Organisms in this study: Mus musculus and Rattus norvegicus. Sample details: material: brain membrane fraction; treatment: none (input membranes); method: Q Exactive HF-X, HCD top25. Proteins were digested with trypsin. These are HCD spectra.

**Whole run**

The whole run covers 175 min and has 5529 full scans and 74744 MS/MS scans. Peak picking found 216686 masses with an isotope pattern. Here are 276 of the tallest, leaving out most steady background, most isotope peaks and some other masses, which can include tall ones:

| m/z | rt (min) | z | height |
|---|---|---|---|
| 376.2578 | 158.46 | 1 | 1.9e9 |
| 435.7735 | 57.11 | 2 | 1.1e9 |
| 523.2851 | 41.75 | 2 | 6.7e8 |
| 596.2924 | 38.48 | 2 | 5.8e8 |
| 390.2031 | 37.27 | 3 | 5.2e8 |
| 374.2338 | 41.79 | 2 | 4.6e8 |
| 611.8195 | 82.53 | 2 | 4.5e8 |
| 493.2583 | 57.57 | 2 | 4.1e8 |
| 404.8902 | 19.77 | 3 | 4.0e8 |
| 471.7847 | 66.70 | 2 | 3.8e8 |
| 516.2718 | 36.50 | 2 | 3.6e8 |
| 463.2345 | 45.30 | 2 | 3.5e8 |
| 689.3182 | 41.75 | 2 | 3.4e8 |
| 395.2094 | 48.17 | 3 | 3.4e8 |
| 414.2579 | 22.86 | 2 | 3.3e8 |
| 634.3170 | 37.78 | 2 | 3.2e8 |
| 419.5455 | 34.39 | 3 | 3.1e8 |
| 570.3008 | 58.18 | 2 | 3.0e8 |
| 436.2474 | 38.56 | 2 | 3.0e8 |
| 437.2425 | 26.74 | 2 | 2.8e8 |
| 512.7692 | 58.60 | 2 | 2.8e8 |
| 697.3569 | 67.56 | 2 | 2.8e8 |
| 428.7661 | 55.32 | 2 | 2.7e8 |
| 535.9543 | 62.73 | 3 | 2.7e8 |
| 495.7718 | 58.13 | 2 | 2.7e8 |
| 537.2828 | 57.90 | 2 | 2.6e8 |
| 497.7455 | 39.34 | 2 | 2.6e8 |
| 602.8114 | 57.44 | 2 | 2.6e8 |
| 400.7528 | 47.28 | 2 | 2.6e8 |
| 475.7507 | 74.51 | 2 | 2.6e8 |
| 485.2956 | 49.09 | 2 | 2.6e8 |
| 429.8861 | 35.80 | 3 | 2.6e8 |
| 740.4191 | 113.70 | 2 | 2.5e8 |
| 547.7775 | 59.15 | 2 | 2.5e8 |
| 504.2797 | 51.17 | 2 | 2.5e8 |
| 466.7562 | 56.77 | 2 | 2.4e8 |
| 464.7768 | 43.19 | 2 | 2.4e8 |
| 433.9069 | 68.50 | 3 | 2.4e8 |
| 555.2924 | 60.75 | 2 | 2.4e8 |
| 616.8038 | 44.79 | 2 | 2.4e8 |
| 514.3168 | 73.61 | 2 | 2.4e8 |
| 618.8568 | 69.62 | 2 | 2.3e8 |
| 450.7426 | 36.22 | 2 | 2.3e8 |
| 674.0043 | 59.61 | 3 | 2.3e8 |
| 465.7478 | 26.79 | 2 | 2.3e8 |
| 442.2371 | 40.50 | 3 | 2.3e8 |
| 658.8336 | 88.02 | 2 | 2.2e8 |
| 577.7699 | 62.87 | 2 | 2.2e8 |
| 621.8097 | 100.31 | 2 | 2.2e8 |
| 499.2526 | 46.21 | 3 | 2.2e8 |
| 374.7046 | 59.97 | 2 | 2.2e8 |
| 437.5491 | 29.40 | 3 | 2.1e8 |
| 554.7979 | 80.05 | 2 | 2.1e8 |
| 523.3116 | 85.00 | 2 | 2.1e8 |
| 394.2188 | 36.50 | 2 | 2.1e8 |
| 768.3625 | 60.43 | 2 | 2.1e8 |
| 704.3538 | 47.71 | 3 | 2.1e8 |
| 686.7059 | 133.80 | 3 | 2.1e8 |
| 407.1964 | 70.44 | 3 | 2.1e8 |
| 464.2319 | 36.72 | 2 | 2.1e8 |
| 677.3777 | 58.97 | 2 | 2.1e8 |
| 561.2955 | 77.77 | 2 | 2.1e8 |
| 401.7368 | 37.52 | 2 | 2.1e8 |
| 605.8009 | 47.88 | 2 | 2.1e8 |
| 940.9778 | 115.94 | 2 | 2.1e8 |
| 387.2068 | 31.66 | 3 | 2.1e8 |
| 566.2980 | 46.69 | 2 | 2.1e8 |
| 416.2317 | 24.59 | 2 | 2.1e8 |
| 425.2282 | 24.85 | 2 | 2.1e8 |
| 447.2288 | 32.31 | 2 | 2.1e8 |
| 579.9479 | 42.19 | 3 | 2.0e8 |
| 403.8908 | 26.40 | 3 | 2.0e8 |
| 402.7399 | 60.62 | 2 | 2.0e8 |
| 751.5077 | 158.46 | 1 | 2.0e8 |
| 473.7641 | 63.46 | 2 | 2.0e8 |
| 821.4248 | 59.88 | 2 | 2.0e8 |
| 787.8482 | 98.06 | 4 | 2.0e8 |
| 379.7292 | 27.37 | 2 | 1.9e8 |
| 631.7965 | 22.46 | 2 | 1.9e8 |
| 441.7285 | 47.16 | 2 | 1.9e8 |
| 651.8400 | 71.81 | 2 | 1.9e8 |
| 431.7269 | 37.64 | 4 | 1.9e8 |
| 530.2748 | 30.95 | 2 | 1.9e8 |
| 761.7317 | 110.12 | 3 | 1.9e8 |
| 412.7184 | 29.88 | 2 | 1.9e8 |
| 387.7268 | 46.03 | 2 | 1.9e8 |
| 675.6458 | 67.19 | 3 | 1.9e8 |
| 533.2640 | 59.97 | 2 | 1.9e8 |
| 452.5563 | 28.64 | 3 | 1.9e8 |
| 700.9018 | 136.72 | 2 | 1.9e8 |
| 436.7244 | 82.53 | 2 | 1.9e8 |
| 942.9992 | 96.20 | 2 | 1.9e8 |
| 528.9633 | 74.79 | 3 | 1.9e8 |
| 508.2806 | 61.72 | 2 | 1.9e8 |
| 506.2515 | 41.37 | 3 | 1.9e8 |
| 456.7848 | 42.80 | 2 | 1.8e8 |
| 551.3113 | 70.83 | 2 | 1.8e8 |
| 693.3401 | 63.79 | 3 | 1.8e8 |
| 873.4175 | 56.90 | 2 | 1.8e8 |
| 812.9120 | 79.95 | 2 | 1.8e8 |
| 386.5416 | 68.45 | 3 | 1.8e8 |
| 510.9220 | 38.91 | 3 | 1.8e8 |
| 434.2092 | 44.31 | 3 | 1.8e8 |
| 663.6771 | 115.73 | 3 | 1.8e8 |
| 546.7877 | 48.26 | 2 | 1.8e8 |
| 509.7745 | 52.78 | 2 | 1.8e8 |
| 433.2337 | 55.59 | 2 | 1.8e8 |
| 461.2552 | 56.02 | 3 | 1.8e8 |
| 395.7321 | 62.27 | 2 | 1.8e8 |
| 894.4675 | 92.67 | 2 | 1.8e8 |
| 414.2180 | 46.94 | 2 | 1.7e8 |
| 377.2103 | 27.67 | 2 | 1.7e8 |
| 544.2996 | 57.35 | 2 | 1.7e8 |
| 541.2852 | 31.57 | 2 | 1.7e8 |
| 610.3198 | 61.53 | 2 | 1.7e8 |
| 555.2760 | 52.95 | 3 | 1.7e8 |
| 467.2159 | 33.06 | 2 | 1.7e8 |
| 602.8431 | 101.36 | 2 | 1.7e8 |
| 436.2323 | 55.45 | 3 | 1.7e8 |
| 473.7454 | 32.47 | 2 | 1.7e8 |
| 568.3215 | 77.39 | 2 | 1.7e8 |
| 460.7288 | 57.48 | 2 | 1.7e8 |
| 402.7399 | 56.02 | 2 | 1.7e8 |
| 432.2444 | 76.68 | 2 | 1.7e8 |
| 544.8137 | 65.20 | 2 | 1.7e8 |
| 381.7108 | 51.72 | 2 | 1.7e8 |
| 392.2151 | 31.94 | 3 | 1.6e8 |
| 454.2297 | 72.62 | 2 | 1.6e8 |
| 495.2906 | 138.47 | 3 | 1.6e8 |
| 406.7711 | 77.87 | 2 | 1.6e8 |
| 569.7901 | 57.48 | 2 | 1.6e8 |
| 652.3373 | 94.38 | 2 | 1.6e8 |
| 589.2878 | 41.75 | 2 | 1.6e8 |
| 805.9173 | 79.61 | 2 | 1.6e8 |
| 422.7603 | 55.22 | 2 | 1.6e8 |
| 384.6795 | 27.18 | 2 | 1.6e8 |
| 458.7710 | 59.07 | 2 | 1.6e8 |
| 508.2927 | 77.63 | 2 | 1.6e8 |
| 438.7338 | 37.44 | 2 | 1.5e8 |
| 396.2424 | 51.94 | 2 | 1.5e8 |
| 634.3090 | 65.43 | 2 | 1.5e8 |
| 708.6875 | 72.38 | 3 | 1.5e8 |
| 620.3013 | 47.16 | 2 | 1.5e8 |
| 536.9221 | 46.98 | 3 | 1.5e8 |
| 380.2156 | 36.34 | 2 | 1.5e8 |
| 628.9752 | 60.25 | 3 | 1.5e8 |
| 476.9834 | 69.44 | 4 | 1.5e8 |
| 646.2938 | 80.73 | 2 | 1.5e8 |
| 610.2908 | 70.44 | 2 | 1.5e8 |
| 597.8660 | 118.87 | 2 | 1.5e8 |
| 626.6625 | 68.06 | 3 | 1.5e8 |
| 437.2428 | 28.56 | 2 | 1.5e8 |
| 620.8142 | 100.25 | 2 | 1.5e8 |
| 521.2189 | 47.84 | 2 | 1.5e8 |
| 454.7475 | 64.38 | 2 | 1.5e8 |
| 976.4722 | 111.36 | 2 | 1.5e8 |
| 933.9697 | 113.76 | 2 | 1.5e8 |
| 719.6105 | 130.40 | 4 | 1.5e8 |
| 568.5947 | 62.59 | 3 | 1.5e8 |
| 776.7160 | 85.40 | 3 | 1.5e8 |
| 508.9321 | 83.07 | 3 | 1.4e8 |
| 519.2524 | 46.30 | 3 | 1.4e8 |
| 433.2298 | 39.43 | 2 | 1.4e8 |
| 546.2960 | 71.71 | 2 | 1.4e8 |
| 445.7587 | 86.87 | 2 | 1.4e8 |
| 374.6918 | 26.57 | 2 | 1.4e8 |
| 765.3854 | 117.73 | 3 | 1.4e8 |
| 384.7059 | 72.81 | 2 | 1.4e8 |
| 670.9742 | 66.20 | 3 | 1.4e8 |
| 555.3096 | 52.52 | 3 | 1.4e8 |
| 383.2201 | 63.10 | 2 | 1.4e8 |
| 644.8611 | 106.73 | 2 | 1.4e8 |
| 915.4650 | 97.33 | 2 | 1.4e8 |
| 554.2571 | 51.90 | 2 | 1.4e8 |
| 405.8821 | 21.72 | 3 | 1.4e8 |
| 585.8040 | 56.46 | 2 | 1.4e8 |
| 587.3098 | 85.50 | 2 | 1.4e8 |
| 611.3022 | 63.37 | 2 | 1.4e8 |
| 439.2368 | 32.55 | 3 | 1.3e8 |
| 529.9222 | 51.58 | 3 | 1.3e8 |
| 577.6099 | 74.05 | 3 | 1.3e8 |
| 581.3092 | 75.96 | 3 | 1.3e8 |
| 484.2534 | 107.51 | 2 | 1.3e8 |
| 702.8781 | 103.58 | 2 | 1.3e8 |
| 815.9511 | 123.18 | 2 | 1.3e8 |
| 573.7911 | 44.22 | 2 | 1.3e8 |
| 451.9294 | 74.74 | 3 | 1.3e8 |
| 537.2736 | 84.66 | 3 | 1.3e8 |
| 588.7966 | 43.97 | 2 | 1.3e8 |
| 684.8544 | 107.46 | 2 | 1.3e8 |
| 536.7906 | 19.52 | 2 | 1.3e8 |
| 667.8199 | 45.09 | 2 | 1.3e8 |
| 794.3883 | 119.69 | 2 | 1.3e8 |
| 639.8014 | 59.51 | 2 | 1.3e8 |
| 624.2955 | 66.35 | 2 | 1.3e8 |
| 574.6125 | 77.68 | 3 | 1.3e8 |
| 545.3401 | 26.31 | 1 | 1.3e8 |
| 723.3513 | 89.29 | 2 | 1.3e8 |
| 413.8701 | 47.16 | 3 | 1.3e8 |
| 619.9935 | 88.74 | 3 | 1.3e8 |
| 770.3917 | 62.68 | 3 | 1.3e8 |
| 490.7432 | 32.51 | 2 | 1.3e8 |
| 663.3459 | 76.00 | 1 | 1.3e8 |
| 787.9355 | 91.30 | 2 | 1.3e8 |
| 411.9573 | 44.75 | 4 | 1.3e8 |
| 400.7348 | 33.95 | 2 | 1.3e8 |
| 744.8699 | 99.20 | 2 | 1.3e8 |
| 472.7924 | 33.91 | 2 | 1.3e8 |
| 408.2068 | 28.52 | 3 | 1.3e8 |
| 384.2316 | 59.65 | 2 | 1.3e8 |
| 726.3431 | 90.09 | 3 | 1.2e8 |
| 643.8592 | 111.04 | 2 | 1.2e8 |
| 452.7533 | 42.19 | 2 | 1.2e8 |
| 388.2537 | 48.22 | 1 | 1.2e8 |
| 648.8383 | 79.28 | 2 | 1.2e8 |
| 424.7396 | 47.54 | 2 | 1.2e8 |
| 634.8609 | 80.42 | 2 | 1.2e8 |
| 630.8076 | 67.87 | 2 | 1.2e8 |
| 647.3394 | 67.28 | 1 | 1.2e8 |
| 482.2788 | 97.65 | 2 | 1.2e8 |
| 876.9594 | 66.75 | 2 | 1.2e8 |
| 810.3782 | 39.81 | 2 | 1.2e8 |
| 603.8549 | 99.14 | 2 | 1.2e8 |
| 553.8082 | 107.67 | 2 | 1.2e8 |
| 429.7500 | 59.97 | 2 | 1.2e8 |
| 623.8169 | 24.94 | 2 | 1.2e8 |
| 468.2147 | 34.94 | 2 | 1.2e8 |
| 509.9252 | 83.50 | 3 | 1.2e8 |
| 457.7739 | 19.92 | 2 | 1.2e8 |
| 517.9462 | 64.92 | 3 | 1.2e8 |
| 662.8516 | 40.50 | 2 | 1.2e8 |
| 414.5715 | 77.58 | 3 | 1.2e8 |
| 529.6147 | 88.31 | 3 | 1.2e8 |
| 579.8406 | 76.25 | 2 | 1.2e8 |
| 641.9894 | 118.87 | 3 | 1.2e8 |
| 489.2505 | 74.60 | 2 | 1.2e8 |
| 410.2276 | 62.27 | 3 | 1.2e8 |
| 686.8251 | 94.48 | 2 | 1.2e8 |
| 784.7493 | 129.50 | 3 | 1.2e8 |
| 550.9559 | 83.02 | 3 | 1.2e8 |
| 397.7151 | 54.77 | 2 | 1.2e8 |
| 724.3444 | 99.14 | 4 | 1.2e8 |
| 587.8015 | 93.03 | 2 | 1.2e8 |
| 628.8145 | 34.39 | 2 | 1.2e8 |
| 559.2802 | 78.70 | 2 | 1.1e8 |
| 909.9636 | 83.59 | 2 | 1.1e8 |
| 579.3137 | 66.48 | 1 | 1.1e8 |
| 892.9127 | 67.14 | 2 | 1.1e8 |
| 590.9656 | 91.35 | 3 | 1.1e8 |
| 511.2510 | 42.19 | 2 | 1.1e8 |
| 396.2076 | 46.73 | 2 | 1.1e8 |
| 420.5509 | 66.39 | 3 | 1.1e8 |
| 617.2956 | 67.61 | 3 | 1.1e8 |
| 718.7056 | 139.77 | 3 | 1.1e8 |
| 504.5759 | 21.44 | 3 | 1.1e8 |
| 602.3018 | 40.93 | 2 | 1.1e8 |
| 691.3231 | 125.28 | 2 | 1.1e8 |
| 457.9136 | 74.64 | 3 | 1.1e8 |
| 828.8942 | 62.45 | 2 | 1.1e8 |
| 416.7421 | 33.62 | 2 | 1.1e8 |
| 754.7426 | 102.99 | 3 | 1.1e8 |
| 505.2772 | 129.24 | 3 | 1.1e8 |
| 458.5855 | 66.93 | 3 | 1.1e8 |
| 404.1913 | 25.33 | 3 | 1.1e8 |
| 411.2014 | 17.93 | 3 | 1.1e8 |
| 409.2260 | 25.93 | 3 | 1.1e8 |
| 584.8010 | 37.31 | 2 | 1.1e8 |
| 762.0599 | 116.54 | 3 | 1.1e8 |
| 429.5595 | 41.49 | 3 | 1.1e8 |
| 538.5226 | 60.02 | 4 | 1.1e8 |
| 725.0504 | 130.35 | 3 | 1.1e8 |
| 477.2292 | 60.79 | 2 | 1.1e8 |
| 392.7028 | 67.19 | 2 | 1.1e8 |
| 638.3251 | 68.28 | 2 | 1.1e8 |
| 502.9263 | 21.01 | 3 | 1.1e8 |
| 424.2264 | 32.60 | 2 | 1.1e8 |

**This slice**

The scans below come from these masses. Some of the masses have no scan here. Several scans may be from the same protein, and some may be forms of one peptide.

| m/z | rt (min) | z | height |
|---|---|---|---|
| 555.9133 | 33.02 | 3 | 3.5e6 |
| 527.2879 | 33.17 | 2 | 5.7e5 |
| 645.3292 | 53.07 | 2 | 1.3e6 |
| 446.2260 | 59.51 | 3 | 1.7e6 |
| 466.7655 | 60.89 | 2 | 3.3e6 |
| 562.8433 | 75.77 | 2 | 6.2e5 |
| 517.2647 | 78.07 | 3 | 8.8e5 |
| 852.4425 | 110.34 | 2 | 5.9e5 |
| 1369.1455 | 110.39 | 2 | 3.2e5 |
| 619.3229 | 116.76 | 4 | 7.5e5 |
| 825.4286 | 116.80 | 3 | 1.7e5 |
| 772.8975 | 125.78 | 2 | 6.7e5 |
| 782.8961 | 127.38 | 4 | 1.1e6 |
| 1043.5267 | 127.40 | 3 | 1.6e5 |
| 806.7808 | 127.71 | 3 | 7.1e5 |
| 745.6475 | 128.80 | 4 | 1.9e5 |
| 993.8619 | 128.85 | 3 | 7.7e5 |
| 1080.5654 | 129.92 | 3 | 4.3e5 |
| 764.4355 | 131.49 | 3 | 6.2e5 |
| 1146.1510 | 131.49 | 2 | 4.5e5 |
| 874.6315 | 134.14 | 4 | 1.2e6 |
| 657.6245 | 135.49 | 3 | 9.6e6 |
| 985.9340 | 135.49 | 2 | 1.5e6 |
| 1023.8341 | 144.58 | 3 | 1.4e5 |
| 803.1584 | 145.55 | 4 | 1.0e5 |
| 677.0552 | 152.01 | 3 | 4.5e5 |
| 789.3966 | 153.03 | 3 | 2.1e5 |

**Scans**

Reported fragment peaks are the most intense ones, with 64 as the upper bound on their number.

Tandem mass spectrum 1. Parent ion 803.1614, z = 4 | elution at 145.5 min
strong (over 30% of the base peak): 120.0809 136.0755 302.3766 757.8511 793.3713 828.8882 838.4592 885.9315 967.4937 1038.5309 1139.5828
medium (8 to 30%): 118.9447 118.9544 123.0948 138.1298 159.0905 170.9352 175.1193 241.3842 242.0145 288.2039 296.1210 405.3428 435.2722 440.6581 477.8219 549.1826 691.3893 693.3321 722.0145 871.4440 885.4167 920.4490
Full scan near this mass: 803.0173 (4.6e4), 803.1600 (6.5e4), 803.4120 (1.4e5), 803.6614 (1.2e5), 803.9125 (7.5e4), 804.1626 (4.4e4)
Fragment annotation:
* 175.12 = y1
* 288.20 = y2
* 435.27 = y3
* 691.39 = y5
* 838.46 = y6
* 967.49 = y7
* 1038.53 = y8
* 1139.58 = y9
* 693.33 = b11^2
* 757.85 = b12^2
* 793.37 = b13^2
* 828.89 = b14^2
* 885.42 = b15^2
* 920.45 = b16-NH3^2
* 120.08 = imm. F
* 136.08 = imm. Y
* 885.93 = b15^2+i
What it could be:
#1 YQHFLRDPQEAEAALSTLTAEFQQFLR (0.90)

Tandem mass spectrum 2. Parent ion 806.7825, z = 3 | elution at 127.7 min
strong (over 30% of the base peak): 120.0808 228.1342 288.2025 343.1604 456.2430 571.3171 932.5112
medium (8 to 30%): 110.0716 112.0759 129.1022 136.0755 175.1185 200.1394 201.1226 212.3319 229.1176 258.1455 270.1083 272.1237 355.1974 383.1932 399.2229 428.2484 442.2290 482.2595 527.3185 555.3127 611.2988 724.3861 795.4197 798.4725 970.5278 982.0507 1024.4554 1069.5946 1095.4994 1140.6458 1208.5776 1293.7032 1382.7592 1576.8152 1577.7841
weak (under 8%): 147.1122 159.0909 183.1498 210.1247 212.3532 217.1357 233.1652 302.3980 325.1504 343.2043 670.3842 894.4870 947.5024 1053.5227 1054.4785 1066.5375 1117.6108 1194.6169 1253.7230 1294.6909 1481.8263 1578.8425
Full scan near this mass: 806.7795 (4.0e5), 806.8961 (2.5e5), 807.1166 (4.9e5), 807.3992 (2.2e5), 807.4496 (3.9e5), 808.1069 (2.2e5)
Fragment annotation:
* 175.12 = y1
* 288.20 = y2
* 571.32 = y5
* 670.38 = y6
* 798.47 = y7
* 970.53 = y9
* 1069.59 = y10
* 1140.65 = y11
* 1382.76 = y13
* 1481.83 = y14
* 932.51 = y18^2
* 982.05 = y19^2
* 555.31 = b5
* 355.20 = b7^2
* 229.12 = y4-NH3^2
* 228.13 = int. AVG
* 270.11 = int. PGD
* 272.12 = int. VGD
* 343.16 = int. AVGD
* 383.19 = int. PGDI
* 482.26 = int. PGDIV
What it could be:
#1 ARDIVPGDIVE(+14.02)VAVGDKVPADIR (0.55)
#2 ARDIVPGDIVE(+14.02)VAVGDKVPADLR (0.25)
The I/L forms fit the peaks equally well.

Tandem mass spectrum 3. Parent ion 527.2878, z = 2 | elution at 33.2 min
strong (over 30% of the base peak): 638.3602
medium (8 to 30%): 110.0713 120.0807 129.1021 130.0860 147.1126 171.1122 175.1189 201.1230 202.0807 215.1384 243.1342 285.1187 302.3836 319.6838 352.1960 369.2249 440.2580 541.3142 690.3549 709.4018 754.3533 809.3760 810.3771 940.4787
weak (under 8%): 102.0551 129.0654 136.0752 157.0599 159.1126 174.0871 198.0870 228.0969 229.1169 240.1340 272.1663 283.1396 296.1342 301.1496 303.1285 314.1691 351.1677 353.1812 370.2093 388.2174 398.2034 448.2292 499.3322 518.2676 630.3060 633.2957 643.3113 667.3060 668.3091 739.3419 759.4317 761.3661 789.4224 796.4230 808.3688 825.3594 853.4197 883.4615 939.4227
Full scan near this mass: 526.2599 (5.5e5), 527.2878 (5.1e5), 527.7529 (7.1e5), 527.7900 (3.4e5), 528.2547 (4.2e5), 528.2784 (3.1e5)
Fragment annotation:
* 175.12 = y1
* 272.17 = y2
* 369.22 = y3
* 440.26 = y4
* 541.31 = y5
* 638.36 = y6
* 319.68 = y6^2
* 709.40 = y7
* 796.42 = y8
* 883.46 = y9
* 940.48 = y10
* 171.11 = b2
* 352.20 = y3-NH3
* 240.13 = b3-H2O
* 398.20 = b5-H2O
* 303.13 = int. GSSA
What it could be:
#1 LGSSAPTAPPR (0.99)

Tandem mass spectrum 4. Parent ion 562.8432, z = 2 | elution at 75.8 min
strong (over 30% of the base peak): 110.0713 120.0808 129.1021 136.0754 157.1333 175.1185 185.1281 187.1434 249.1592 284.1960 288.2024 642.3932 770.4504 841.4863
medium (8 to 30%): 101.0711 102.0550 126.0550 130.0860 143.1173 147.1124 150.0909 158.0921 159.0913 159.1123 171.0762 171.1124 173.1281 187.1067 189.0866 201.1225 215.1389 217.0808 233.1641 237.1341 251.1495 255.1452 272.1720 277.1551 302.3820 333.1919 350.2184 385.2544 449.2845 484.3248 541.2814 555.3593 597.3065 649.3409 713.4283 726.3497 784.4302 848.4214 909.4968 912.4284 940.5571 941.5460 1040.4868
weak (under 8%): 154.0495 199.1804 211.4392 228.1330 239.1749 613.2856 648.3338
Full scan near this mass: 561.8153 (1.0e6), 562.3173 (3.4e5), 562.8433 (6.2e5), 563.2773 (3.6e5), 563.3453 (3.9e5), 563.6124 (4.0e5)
Fragment annotation:
* 175.12 = y1
* 272.17 = y2
* 385.25 = y3
* 484.32 = y4
* 555.36 = y5
* 642.39 = y6
* 713.43 = y7
* 770.45 = y8
* 841.49 = y9
* 940.56 = y10
* 185.13 = b2
* 284.20 = b3
* 158.09 = y1-NH3
* 255.15 = y2-NH3
* 157.13 = a2
* 228.13 = int. VAG
* 941.55 = y10+i
What it could be:
#1 ALVAGASAVLPR (0.99)

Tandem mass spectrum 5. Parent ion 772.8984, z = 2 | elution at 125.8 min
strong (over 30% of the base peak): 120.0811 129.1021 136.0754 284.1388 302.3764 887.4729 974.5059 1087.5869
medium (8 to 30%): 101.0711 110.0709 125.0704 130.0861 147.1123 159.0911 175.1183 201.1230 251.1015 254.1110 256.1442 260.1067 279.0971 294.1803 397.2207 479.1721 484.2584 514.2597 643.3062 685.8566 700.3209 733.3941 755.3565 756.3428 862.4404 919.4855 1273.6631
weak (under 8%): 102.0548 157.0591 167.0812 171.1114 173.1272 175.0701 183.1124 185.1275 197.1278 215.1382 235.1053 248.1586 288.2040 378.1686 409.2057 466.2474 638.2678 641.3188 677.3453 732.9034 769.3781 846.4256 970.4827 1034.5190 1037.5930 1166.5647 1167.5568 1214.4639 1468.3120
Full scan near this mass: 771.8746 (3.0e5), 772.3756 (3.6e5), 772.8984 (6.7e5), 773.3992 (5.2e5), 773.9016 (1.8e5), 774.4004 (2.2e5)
Fragment annotation:
* 175.12 = y1
* 887.47 = y9
* 974.51 = y10
* 1087.59 = y11
* 1273.66 = y12
* 685.86 = y13^2
* 175.07 = b2
* 157.06 = b2-H2O
* 254.11 = b3-H2O
* 397.22 = int. PWL
* 484.26 = int. SPWL
* 159.09 = imm. W
What it could be:
#1 SSPWLSPLASMVGGR (0.99)

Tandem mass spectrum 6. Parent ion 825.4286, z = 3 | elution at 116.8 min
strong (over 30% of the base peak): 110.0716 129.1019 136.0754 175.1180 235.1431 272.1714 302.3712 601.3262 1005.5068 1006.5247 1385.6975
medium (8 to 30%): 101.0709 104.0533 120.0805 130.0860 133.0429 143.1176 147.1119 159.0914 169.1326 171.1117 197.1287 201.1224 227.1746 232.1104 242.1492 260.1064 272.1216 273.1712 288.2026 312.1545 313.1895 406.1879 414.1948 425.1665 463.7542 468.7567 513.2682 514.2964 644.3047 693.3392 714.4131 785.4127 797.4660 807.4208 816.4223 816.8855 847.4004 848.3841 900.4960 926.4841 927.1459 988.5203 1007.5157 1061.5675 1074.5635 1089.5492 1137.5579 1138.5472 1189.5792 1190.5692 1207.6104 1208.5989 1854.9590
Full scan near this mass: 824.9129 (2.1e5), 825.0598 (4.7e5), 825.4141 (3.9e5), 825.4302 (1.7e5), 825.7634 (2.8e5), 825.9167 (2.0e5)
Fragment annotation:
* 175.12 = y1
* 288.20 = y2
* 514.30 = y4
* 601.33 = y5
* 714.41 = y6
* 900.50 = y7
* 1074.56 = y9
* 1189.58 = y10
* 1385.70 = y12
* 693.34 = y12^2
* 926.48 = b8
* 463.75 = b8^2
* 1089.55 = b9
* 1061.57 = a9
* 312.15 = int. PVD
* 110.07 = imm. H
* 120.08 = imm. F
* 136.08 = imm. Y
* 159.09 = imm. W
* 1190.57 = y10+i
What it could be:
#1 KIEAFLSHYPVDSSWISPELR (0.99)

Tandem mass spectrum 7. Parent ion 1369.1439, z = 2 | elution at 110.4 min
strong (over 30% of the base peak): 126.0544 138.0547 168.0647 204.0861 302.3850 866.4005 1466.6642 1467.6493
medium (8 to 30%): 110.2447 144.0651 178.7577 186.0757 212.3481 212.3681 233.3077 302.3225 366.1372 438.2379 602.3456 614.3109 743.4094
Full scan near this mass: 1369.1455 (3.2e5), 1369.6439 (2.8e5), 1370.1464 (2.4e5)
Fragment annotation: no assignments
What it could be: unidentified

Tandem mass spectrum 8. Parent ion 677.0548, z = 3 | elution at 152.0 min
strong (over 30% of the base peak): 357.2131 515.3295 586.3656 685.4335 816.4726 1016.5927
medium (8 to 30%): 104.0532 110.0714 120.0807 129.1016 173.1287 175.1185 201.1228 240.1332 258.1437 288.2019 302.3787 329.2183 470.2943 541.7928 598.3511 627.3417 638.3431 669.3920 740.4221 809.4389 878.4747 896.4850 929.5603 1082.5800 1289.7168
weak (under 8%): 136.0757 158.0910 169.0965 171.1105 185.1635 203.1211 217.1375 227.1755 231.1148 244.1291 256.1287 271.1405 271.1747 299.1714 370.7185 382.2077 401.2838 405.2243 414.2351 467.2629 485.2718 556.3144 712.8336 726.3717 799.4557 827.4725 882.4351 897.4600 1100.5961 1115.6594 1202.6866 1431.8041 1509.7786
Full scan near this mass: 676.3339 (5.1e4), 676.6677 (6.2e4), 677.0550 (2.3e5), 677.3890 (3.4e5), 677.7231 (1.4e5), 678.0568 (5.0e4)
Fragment annotation:
* 175.12 = y1
* 288.20 = y2
* 401.28 = y3
* 515.33 = y4
* 586.37 = y5
* 685.43 = y6
* 816.47 = y7
* 929.56 = y8
* 1016.59 = y9
* 1115.66 = y10
* 1202.69 = y11
* 1289.72 = y12
* 1431.80 = y14
* 201.12 = b2
* 258.14 = b3
* 357.21 = b4
* 470.29 = b5
* 598.35 = b7
* 669.39 = b8
* 740.42 = b9
* 827.47 = b10
* 1100.60 = b13
* 158.09 = y1-NH3
* 271.17 = y2-NH3
* 799.46 = y7-NH3
* 240.13 = b3-H2O
* 809.44 = b10-H2O
* 896.49 = b11-H2O
* 1082.58 = b13-H2O
* 173.13 = a2
* 329.22 = a4
* 171.11 = int. IG
* 203.12 = int. MV-CO
* 227.18 = int. IL
* 231.11 = int. MV
* 244.13 = int. SGV
* 271.14 = int. GAAA
* 299.17 = int. ANI
* 104.05 = imm. M
What it could be:
#1 ISGVIGAAASSVSIMVANILR (0.99)

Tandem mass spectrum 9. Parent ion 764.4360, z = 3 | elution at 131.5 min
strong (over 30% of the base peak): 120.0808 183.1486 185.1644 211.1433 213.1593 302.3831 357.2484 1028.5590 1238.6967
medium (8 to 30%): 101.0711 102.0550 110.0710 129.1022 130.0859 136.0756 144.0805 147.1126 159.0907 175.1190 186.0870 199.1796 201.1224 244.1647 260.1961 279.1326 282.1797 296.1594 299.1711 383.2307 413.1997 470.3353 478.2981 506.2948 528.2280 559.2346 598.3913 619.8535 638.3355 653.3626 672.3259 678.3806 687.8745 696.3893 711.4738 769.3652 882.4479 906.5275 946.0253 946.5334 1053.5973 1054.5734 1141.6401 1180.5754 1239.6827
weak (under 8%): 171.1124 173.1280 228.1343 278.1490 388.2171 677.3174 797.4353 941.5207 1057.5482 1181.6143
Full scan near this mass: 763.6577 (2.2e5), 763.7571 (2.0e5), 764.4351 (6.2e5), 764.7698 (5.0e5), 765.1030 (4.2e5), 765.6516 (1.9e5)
Fragment annotation:
* 147.11 = y1
* 260.20 = y2
* 357.25 = y3
* 470.34 = y4
* 598.39 = y6
* 711.47 = y7
* 941.52 = y9
* 1028.56 = y10
* 1141.64 = y11
* 1238.70 = y12
* 619.85 = y12^2
* 946.03 = y18^2
* 213.16 = b2
* 696.39 = b7
* 906.53 = b9
* 1053.60 = b10
* 129.10 = y1-H2O
* 130.09 = y1-NH3
* 282.18 = b3-H2O
* 383.23 = b4-H2O
* 678.38 = b7-H2O
* 185.16 = a2
* 171.11 = int. IG
* 173.13 = int. IS-CO
* 183.15 = int. PI-CO
* 201.12 = int. IS
* 211.14 = int. PI
* 278.15 = int. TPP-H2O
* 296.16 = int. TPP
* 413.20 = int. PISD
* 506.29 = int. PPTPI
* 528.23 = int. PISDD
* 653.36 = int. PPTPIF
* 120.08 = imm. F
* 946.53 = y18^2+i
* 1239.68 = y12+i
What it could be:
#1 VISTPPTPIFPISDDIGAIPIK (0.99)

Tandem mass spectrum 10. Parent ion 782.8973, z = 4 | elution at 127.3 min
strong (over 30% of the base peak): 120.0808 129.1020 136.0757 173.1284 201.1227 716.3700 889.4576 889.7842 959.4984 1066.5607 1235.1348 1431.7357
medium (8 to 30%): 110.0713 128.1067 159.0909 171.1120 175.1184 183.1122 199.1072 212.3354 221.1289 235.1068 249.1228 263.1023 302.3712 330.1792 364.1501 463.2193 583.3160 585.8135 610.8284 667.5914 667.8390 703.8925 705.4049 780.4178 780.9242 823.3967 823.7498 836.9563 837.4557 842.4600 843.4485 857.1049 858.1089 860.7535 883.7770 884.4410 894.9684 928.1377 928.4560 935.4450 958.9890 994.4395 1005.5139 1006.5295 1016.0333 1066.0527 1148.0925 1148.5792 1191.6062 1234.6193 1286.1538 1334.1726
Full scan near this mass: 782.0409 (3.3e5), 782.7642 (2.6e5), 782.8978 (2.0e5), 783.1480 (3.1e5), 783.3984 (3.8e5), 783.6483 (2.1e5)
Fragment annotation:
* 175.12 = y1
* 705.40 = y6
* 842.46 = y7
* 1005.51 = y8
* 667.84 = y11^2
* 1431.74 = y12
* 716.37 = y12^2
* 780.42 = y13^2
* 836.96 = y14^2
* 958.99 = y16^2
* 1066.05 = y18^2
* 1234.62 = y21^2
* 823.40 = y21^3
* 857.10 = y22^3
* 889.46 = y23^3
* 201.12 = b2
* 463.22 = b4
* 1006.53 = y17-H2O^2
* 183.11 = b2-H2O
* 330.18 = b3-H2O
* 173.13 = a2
* 171.11 = int. PT-CO
* 199.11 = int. PT
* 221.13 = int. TF-CO
* 235.11 = int. FD-CO
* 249.12 = int. TF
* 263.10 = int. FD
* 364.15 = int. TFD
* 110.07 = imm. H
* 120.08 = imm. F
* 136.08 = imm. Y
* 780.92 = y13^2+i
* 837.46 = y14^2+i
* 889.78 = y23^3+i
* 959.50 = y16^2+i
* 1235.13 = y21^2+i
What it could be:
#1 VTFDPTSSYTLEDLKPDTLYHFQLAAR (0.99)

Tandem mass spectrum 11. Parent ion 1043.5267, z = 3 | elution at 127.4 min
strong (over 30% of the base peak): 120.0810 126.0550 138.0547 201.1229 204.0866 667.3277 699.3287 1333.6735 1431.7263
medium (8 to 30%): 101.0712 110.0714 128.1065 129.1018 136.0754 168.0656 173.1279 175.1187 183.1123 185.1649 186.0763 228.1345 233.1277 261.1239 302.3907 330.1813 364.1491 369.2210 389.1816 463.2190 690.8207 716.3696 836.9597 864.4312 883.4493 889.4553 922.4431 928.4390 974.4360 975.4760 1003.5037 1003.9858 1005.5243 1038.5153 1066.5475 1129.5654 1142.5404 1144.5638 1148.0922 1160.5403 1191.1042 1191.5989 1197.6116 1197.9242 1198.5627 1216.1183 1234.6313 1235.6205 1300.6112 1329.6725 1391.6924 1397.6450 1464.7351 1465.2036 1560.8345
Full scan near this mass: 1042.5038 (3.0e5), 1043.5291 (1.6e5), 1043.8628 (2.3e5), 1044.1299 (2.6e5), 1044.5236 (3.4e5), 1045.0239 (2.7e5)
Same neutral mass as scan 10, at another charge and at about the same time. Shared peaks include scan 10's b2, b4, y1, y8, y12, y12^2, y14^2 and y21^2.
Fragment annotation:
* 175.12 = y1
* 1005.52 = y8
* 1431.73 = y12
* 716.37 = y12^2
* 836.96 = y14^2
* 1191.10 = y20^2
* 1234.63 = y21^2
* 1333.67 = y23^2
* 1464.74 = y25^2
* 201.12 = b2
* 463.22 = b4
* 183.11 = b2-H2O
* 330.18 = b3-H2O
* 173.13 = a2
* 364.15 = int. TFD
* 101.07 = imm. Q
* 110.07 = imm. H
* 120.08 = imm. F
* 136.08 = imm. Y
* 1191.60 = y20^2+i
What it could be:
#1 VTFDPTSSYTLEDLKPDTLYHFQLAAR (0.90)

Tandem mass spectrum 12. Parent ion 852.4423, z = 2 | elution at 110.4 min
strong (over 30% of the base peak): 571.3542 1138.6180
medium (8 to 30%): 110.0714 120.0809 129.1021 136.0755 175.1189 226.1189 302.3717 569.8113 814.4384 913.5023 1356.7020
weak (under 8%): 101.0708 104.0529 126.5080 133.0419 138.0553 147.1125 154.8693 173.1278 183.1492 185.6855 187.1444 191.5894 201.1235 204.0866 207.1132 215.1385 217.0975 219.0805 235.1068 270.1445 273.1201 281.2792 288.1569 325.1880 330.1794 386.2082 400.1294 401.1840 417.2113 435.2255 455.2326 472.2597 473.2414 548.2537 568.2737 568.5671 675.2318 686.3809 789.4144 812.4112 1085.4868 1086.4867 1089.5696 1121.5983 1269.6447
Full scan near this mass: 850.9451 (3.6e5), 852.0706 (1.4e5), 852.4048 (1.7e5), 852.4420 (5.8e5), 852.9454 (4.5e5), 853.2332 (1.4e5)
Fragment annotation:
* 175.12 = y1
* 571.35 = y5
* 686.38 = y6
* 814.44 = y7
* 913.50 = y8
* 1138.62 = y10
* 569.81 = y10^2
* 1269.64 = y11
* 1356.70 = y12
* 235.11 = b2
* 435.23 = b4
* 1121.60 = y10-NH3
* 217.10 = b2-H2O
* 330.18 = b3-H2O
* 417.21 = b4-H2O
* 548.25 = b5-H2O
* 207.11 = a2
* 173.13 = int. SL-CO
* 201.12 = int. SL
* 219.08 = int. SM
* 226.12 = int. PQ
* 270.14 = int. SLS-H2O
* 288.16 = int. SLS
* 325.19 = int. PQV
* 568.27 = int. PQVQD
* 101.07 = imm. Q
* 104.05 = imm. M
* 120.08 = imm. F
What it could be:
#1 FSLSMPQVQDPSLVR (0.99)

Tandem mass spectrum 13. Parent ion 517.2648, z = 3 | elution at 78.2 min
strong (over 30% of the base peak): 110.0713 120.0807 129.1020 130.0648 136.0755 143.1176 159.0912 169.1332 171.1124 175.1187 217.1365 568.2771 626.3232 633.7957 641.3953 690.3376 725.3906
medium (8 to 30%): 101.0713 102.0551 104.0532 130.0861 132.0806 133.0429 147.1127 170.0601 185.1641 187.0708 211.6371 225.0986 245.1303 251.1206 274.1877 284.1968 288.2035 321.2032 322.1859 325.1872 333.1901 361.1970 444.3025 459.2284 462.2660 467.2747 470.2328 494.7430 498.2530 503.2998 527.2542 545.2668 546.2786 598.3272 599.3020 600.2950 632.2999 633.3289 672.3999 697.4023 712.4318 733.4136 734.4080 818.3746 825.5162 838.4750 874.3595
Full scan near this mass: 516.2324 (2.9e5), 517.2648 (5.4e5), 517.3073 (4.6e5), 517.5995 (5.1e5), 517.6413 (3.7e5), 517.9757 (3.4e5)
Fragment annotation:
* 175.12 = y1
* 444.30 = y3
* 459.23 = y7^2
* 494.74 = y8^2
* 568.28 = y9^2
* 633.80 = y10^2
* 690.34 = y11^2
* 171.11 = b2
* 284.20 = b3
* 143.12 = a2
* 102.06 = imm. E
* 104.05 = imm. M
* 120.08 = imm. F
What it could be:
#1 AVIMFANEDDIRR (0.99)

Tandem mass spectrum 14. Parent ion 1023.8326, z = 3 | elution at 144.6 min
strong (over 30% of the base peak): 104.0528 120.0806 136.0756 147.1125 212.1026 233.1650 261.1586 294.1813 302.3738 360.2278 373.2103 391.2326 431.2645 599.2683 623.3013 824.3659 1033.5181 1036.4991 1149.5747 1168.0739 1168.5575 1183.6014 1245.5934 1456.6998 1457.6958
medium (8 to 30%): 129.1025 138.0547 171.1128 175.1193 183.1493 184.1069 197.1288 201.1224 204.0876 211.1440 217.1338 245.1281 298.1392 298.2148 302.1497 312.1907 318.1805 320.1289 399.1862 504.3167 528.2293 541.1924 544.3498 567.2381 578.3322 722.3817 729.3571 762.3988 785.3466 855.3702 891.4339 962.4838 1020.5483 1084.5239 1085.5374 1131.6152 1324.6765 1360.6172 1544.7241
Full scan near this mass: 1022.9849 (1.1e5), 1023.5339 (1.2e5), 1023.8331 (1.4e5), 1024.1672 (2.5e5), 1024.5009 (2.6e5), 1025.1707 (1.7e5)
Fragment annotation:
* 147.11 = y1
* 294.18 = y2
* 391.23 = y3
* 504.32 = y4
* 762.40 = y6
* 891.43 = y7
* 962.48 = y8
* 1033.52 = y9
* 1245.59 = y11
* 623.30 = y11^2
* 1456.70 = y13
* 261.16 = b2
* 360.23 = b3
* 431.26 = b4
* 544.35 = b5
* 1084.52 = b9
* 129.10 = y1-H2O
* 233.17 = a2
* 171.11 = int. VA
* 183.15 = int. PL-CO
* 184.11 = int. PN-CO
* 211.14 = int. PL
* 212.10 = int. PN
* 217.13 = int. PF-CO
* 245.13 = int. PF
* 312.19 = int. PLT
* 318.18 = int. FVA
* 320.13 = int. TMS
* 541.19 = int. FDYD
* 104.05 = imm. M
* 120.08 = imm. F
* 136.08 = imm. Y
* 1085.54 = b9+i
* 1457.70 = y13+i
What it could be:
#1 IFVALFDYDPLTMSPNPDAAEEELPFK (0.99)

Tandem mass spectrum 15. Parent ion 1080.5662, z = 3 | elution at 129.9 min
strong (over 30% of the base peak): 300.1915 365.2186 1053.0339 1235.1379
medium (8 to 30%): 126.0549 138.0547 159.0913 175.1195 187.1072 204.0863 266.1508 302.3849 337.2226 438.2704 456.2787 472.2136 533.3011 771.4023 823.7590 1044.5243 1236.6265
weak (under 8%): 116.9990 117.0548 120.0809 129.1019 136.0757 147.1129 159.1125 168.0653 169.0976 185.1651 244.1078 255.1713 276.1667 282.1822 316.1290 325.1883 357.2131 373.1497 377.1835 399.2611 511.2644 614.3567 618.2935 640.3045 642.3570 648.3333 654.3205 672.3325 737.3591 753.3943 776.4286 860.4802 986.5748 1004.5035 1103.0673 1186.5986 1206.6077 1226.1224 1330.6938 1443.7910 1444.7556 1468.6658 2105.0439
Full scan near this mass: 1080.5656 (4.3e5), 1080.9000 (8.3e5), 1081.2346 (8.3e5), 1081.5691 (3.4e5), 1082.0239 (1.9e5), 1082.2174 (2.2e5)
Fragment annotation:
* 175.12 = y1
* 276.17 = y2
* 533.30 = y4
* 648.33 = y5
* 860.48 = y7
* 1004.50 = y18^2
* 2105.04 = y19
* 1053.03 = y19^2
* 1186.60 = y22^2
* 1235.14 = y23^2
* 187.11 = b2
* 300.19 = b3
* 399.26 = b4
* 456.28 = b5
* 642.36 = b6
* 771.40 = b7
* 1044.52 = y19-NH3^2
* 1226.12 = y23-H2O^2
* 169.10 = b2-H2O
* 282.18 = b3-H2O
* 438.27 = b5-H2O
* 753.39 = b7-H2O
* 159.11 = a2
* 614.36 = a6
* 244.11 = int. GW
* 266.15 = int. PPA
* 316.13 = int. WE
* 365.22 = int. PPAV
* 373.15 = int. GWE
* 377.18 = int. YNV
* 472.21 = int. VGWE
* 136.08 = imm. Y
* 159.09 = imm. W
What it could be:
#1 SVIVGWEPPAVPPGWGTVSSYNVLVDKETR (0.99)
Looks chimeric with: VTSMQAVINETPLPIDLYR/2 at m/z 1080.58, with b6 618.29, y6 776.43, y8 986.57, y11 1330.69, y12 1443.79

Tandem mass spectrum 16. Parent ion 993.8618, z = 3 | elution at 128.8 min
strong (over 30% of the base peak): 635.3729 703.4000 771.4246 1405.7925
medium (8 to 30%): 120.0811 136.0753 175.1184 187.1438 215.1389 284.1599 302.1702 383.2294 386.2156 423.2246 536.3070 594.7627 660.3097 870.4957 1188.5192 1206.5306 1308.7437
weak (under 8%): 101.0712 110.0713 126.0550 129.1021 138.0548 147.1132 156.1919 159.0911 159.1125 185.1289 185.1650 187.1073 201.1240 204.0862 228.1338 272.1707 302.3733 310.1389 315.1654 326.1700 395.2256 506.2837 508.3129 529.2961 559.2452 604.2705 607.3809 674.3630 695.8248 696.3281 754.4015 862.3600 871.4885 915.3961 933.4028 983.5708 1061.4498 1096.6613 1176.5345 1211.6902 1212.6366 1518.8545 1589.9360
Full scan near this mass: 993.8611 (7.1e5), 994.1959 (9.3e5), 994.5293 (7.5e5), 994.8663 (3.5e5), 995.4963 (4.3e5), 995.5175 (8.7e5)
Fragment annotation:
* 175.12 = y1
* 272.17 = y2
* 506.28 = y4
* 771.42 = y7
* 386.22 = y7^2
* 870.50 = y8
* 983.57 = y9
* 1096.66 = y10
* 1211.69 = y11
* 1308.74 = y12
* 1405.79 = y13
* 703.40 = y13^2
* 215.14 = b2
* 302.17 = b3
* 529.30 = b5
* 1206.53 = b12
* 754.40 = y7-NH3
* 284.16 = b3-H2O
* 383.23 = b4-H2O
* 1188.52 = b12-H2O
* 187.14 = a2
* 159.11 = int. SV-CO
* 185.13 = int. AL
* 187.11 = int. SV
* 201.12 = int. LS
* 228.13 = int. VQ
* 310.14 = int. PPD
* 315.17 = int. SVQ
* 326.17 = int. PDL
* 423.22 = int. IPPD
* 536.31 = int. PPDLL
* 635.37 = int. PPDLLV
* 101.07 = imm. Q
* 110.07 = imm. H
* 871.49 = y8+i
What it could be:
#1 TLSVQGESMDSALAAIPPDLLVPPAPHPR (0.99)

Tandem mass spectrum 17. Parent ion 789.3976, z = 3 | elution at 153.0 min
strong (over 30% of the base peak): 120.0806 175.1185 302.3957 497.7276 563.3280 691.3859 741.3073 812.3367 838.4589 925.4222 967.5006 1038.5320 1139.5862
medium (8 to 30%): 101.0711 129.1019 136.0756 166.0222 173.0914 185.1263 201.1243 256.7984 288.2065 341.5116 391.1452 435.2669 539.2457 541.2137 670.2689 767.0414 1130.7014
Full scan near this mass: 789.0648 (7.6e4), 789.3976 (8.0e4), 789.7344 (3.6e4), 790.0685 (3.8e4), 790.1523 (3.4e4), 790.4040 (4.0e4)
Fragment annotation:
* 175.12 = y1
* 288.21 = y2
* 435.27 = y3
* 563.33 = y4
* 691.39 = y5
* 838.46 = y6
* 967.50 = y7
* 1038.53 = y8
* 1139.59 = y9
* 541.21 = b5
* 670.27 = b6
* 741.31 = b7
* 812.34 = b8
* 925.42 = b9
* 173.09 = int. TA
* 185.13 = int. AL
* 201.12 = int. LS
* 101.07 = imm. Q
* 120.08 = imm. F
What it could be:
#1 DPQEAEAALSTLTAEFQQFLR at M+1 (0.99)

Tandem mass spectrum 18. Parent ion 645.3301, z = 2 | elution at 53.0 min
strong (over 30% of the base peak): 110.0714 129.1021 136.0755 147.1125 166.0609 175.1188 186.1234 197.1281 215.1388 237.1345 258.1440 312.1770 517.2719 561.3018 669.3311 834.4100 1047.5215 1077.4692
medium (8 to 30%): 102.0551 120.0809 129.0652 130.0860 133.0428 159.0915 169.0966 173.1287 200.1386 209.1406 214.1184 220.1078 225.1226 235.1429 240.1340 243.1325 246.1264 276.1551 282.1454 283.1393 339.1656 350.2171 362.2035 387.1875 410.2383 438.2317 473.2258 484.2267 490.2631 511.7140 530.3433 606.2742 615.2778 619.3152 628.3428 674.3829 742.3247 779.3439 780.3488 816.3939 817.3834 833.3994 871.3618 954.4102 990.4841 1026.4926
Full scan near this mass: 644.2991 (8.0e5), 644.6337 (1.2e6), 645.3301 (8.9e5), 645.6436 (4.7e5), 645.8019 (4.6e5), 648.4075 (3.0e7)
Fragment annotation:
* 147.11 = y1
* 362.20 = y3
* 490.26 = y4
* 561.30 = y5
* 674.38 = y6
* 834.41 = y7
* 990.48 = y9
* 1047.52 = y10
* 243.13 = b2
* 129.10 = y1-H2O
* 130.09 = y1-NH3
* 258.14 = y2-NH3
* 473.23 = y4-NH3
* 816.39 = y7-H2O
* 817.38 = y7-NH3
* 225.12 = b2-H2O
* 282.15 = b3-H2O
* 339.17 = b4-H2O
* 438.23 = b5-H2O
* 102.06 = a1
* 215.14 = a2
* 214.12 = int. GGV
* 133.04 = imm. C(cam)
What it could be:
#1 EIGGVC(+57.02)IAQSQK (0.99)

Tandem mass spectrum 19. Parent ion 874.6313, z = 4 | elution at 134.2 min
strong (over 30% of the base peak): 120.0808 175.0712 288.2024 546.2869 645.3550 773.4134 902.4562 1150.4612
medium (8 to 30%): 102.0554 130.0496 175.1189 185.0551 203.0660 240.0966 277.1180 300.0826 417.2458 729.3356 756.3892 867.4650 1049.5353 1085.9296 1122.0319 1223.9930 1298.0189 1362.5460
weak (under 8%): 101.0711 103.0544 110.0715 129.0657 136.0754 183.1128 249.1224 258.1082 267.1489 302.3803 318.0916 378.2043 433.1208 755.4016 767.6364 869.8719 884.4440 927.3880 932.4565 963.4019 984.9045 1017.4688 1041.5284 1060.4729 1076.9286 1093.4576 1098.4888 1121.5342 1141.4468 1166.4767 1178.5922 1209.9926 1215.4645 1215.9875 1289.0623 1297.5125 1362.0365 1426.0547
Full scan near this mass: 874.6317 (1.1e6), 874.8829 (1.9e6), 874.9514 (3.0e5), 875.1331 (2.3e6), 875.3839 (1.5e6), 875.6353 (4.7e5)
Fragment annotation:
* 175.12 = y1
* 288.20 = y2
* 417.25 = y3
* 546.29 = y4
* 645.36 = y5
* 773.41 = y6
* 902.46 = y7
* 1049.54 = y8
* 1098.49 = y26^3
* 203.07 = b2
* 318.09 = b3
* 433.12 = b4
* 1085.93 = b18^2
* 1150.46 = b19^2
* 1223.99 = b20^2
* 1297.51 = b21^2
* 1362.04 = b22^2
* 1426.05 = b23^2
* 755.40 = y6-H2O
* 756.39 = y6-NH3
* 378.20 = y6-H2O^2
* 884.44 = y7-H2O
* 1178.59 = y9-H2O
* 185.06 = b2-H2O
* 300.08 = b3-H2O
* 1076.93 = b18-H2O^2
* 1141.45 = b19-H2O^2
* 1215.46 = b20-NH3^2
* 175.07 = a2
* 240.10 = int. EQ-H2O
* 249.12 = int. EF-CO
* 258.11 = int. EQ
* 277.12 = int. EF
* 101.07 = imm. Q
* 102.06 = imm. E
* 110.07 = imm. H
* 120.08 = imm. F
* 1298.02 = b21^2+i
* 1362.55 = b22^2+i
What it could be:
#1 DSDDEEEVVHVDRDHFMDEFFEQVEEIR (0.99)

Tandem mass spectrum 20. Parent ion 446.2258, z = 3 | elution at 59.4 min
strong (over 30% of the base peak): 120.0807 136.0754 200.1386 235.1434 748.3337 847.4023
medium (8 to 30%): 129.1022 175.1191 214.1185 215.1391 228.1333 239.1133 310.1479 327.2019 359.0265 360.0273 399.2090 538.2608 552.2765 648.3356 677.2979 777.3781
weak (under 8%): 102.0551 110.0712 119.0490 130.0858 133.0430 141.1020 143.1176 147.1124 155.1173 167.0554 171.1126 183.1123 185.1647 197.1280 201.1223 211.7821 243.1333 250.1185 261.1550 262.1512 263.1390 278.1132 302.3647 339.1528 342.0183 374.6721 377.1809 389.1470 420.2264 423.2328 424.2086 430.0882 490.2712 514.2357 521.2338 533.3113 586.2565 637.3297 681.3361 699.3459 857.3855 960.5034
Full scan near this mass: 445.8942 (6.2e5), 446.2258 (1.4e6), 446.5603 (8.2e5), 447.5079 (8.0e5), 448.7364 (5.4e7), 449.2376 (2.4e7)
Fragment annotation:
* 175.12 = y1
* 262.15 = y2
* 399.21 = y3
* 514.24 = y4
* 677.30 = y5
* 339.15 = y5^2
* 748.33 = y6
* 374.67 = y6^2
* 847.40 = y7
* 424.21 = y7^2
* 263.14 = b2
* 377.18 = b3
* 490.27 = b4
* 538.26 = b9^2
* 235.14 = a2
* 143.12 = int. VA-CO
* 171.11 = int. VA
* 200.14 = int. NI-CO
* 214.12 = int. VN
* 228.13 = int. NI
* 327.20 = int. VNI
* 110.07 = imm. H
* 136.08 = imm. Y
What it could be:
#1 YVNIVAYDHSR (0.99)

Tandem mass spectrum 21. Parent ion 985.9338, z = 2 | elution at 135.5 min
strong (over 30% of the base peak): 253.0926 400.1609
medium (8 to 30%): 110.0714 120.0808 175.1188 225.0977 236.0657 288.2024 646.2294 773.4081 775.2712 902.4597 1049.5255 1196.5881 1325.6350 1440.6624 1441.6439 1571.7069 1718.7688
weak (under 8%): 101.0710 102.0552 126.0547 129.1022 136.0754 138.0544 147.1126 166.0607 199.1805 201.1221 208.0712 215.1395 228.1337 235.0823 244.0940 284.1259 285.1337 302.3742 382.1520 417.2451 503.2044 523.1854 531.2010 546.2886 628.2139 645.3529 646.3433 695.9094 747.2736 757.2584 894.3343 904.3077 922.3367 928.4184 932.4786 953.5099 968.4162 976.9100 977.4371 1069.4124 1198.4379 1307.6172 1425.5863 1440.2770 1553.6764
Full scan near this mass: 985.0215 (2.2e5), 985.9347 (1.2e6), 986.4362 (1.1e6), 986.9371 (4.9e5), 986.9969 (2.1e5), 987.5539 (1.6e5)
Relative to scan 19, the neutral mass is about 1524.64 Da lighter. Shared peaks include scan 19's y1, y2, y3, y4, y5, y6, y7 and y8.
Fragment annotation:
* 175.12 = y1
* 288.20 = y2
* 417.25 = y3
* 546.29 = y4
* 645.35 = y5
* 773.41 = y6
* 902.46 = y7
* 1049.53 = y8
* 1196.59 = y9
* 1325.64 = y10
* 1440.66 = y11
* 1571.71 = y12
* 1718.77 = y13
* 928.42 = y14^2
* 253.09 = b2
* 400.16 = b3
* 531.20 = b4
* 646.23 = b5
* 775.27 = b6
* 922.34 = b7
* 1069.41 = b8
* 1425.59 = b11
* 1307.62 = y10-H2O
* 235.08 = b2-H2O
* 382.15 = b3-H2O
* 628.21 = b5-H2O
* 757.26 = b6-H2O
* 225.10 = a2
* 503.20 = a4
* 747.27 = a6
* 894.33 = a7
* 228.13 = int. QV
* 285.13 = int. HF
* 523.19 = int. FMDE
* 101.07 = imm. Q
* 102.06 = imm. E
* 110.07 = imm. H
* 120.08 = imm. F
* 1441.64 = y11+i
What it could be:
#1 DHFMDEFFEQVEEIR (0.99)

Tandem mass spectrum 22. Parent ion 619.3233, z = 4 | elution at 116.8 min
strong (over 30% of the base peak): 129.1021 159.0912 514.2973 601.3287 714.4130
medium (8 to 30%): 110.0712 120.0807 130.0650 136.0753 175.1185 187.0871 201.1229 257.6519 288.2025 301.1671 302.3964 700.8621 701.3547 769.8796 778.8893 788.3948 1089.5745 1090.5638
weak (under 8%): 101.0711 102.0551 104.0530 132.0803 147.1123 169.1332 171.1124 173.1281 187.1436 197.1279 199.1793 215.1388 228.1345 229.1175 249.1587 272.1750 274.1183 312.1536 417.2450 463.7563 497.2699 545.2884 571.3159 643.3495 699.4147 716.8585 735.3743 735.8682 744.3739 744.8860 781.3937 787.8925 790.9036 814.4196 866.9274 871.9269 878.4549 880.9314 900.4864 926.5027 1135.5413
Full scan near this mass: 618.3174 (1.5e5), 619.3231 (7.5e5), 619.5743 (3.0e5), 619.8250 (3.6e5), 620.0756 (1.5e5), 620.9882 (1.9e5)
The same neutral mass as scan 6, in a different charge state and at about the same time. The peaks in common include scan 6's b8, b8^2, y1, y2, y4, y5, y6 and y7.
Fragment annotation:
* 175.12 = y1
* 288.20 = y2
* 417.25 = y3
* 514.30 = y4
* 257.65 = y4^2
* 601.33 = y5
* 301.17 = y5^2
* 714.41 = y6
* 900.49 = y7
* 926.50 = b8
* 463.76 = b8^2
* 1089.57 = b9
* 545.29 = b9^2
* 643.35 = b11^2
* 700.86 = b12^2
* 744.37 = b13^2
* 787.89 = b14^2
* 880.93 = b15^2
* 497.27 = y4-NH3
* 735.37 = b13-H2O^2
* 735.87 = b13-NH3^2
* 778.89 = b14-H2O^2
* 871.93 = b15-H2O^2
* 169.13 = int. PV-CO
* 173.13 = int. LS-CO
* 197.13 = int. PV
* 201.12 = int. LS
* 274.12 = int. SW
* 312.15 = int. PVD
* 102.06 = imm. E
* 110.07 = imm. H
* 120.08 = imm. F
* 136.08 = imm. Y
* 159.09 = imm. W
* 701.35 = b12^2+i
* 744.89 = b13^2+i
* 788.39 = b14^2+i
* 1090.56 = b9+i
What it could be:
#1 KIEAFLSHYPVDSSWISPELR (0.99)

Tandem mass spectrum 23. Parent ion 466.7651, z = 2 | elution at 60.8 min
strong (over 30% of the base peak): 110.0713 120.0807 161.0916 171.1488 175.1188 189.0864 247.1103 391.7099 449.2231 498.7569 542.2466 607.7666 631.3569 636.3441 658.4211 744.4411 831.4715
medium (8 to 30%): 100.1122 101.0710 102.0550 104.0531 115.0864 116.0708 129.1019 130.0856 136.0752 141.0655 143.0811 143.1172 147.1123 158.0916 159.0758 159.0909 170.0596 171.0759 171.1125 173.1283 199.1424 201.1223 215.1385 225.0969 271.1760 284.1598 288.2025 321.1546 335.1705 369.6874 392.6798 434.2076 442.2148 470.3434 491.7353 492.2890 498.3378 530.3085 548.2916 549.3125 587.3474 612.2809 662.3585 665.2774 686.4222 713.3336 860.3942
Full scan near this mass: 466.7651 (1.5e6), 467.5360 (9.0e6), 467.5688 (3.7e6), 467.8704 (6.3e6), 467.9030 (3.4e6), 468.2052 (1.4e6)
Fragment annotation:
* 175.12 = y1
* 288.20 = y2
* 631.36 = y5
* 831.47 = y7
* 201.12 = b2
* 158.09 = y1-NH3
* 271.18 = y2-NH3
* 284.16 = b3-H2O
* 173.13 = a2
* 104.05 = imm. M
What it could be:
#1 TVTVPM(+15.99)IR (0.90)

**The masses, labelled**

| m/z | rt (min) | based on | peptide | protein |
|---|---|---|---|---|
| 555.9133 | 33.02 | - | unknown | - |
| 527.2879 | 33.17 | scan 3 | LGSSAPTAPPR | Pigo |
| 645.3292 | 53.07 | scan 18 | EIGGVC(+57.02)IAQSQK | Grm8 |
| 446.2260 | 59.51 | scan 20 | YVNIVAYDHSR | Ptprz1 |
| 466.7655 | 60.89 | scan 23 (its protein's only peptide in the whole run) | TVTVPM(+15.99)IR | Kcnq2 (rests on one peptide) |
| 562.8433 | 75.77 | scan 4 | ALVAGASAVLPR | Pigo |
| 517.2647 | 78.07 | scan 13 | AVIMFANEDDIRR | Grm8 |
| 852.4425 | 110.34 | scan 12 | FSLSMPQVQDPSLVR | Ptprf |
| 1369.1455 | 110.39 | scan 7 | unknown | - |
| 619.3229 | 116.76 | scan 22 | KIEAFLSHYPVDSSWISPELR | Dhx30 |
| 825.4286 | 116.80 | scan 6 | KIEAFLSHYPVDSSWISPELR | Dhx30 |
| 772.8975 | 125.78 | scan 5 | SSPWLSPLASMVGGR | Pigo |
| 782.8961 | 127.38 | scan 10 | VTFDPTSSYTLEDLKPDTLYHFQLAAR | Ptprf |
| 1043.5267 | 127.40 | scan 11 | VTFDPTSSYTLEDLKPDTLYHFQLAAR | Ptprf |
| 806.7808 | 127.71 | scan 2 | ARDIVPGDIVE(+14.02)VAVGDKVPADIR (uncertain) | Atp2a3 (or a close relative), if the peptide is right |
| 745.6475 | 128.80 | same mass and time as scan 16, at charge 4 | TLSVQGESMDSALAAIPPDLLVPPAPHPR | Rimbp2 |
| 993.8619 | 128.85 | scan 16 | TLSVQGESMDSALAAIPPDLLVPPAPHPR | Rimbp2 |
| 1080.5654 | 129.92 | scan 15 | SVIVGWEPPAVPPGWGTVSSYNVLVDKETR | Rimbp2 |
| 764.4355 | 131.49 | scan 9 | VISTPPTPIFPISDDIGAIPIK | Ptprz1 |
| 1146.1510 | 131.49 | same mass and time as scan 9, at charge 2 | VISTPPTPIFPISDDIGAIPIK | Ptprz1 |
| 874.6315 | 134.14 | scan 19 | DSDDEEEVVHVDRDHFMDEFFEQVEEIR | Stx1b |
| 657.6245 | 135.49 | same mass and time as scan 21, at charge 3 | DHFMDEFFEQVEEIR | Stx1b |
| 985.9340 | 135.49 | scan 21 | DHFMDEFFEQVEEIR | Stx1b |
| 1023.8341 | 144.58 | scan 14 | IFVALFDYDPLTMSPNPDAAEEELPFK | Rimbp2 |
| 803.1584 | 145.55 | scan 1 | YQHFLRDPQEAEAALSTLTAEFQQFLR | Pigo |
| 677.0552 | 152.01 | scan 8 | ISGVIGAAASSVSIMVANILR | Grm8 |
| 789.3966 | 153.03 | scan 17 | DPQEAEAALSTLTAEFQQFLR at M+1 | Pigo |

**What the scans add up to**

- Scans 1, 3, 4, 5 and 17: 5 peptides of GPI ethanolamine phosphate transferase 3, catalytic subunit (Pigo, Q9JJI6). These scans cover residues 408-434, 606-616, 651-665 and 735-746 of its 1093 residues.
- Scans 8, 13 and 18: 3 peptides of Metabotropic glutamate receptor 8 (Grm8, P47743). These scans cover residues 147-167, 241-252 and 277-289 of its 908 residues.
- Scans 9 and 20: 2 peptides of Receptor-type tyrosine-protein phosphatase zeta (Ptprz1, B9EKR1). These scans cover residues 1678-1699 and 1753-1763 of its 2312 residues.
- Scans 10, 11 and 12: 2 peptides of Receptor-type tyrosine-protein phosphatase F (Ptprf, A2A8L5). These scans cover residues 559-585 and 1107-1121 of its 1898 residues.
- Scans 14, 15 and 16: 3 peptides of RIMS-binding protein 2 (Rimbp2, Q80U40). These scans cover residues 326-355, 580-608 and 872-898 of its 1072 residues.
- Scans 19 and 21: 2 peptides of Syntaxin-1B (Stx1b, P61264). These scans cover residues 13-40 of its 288 residues.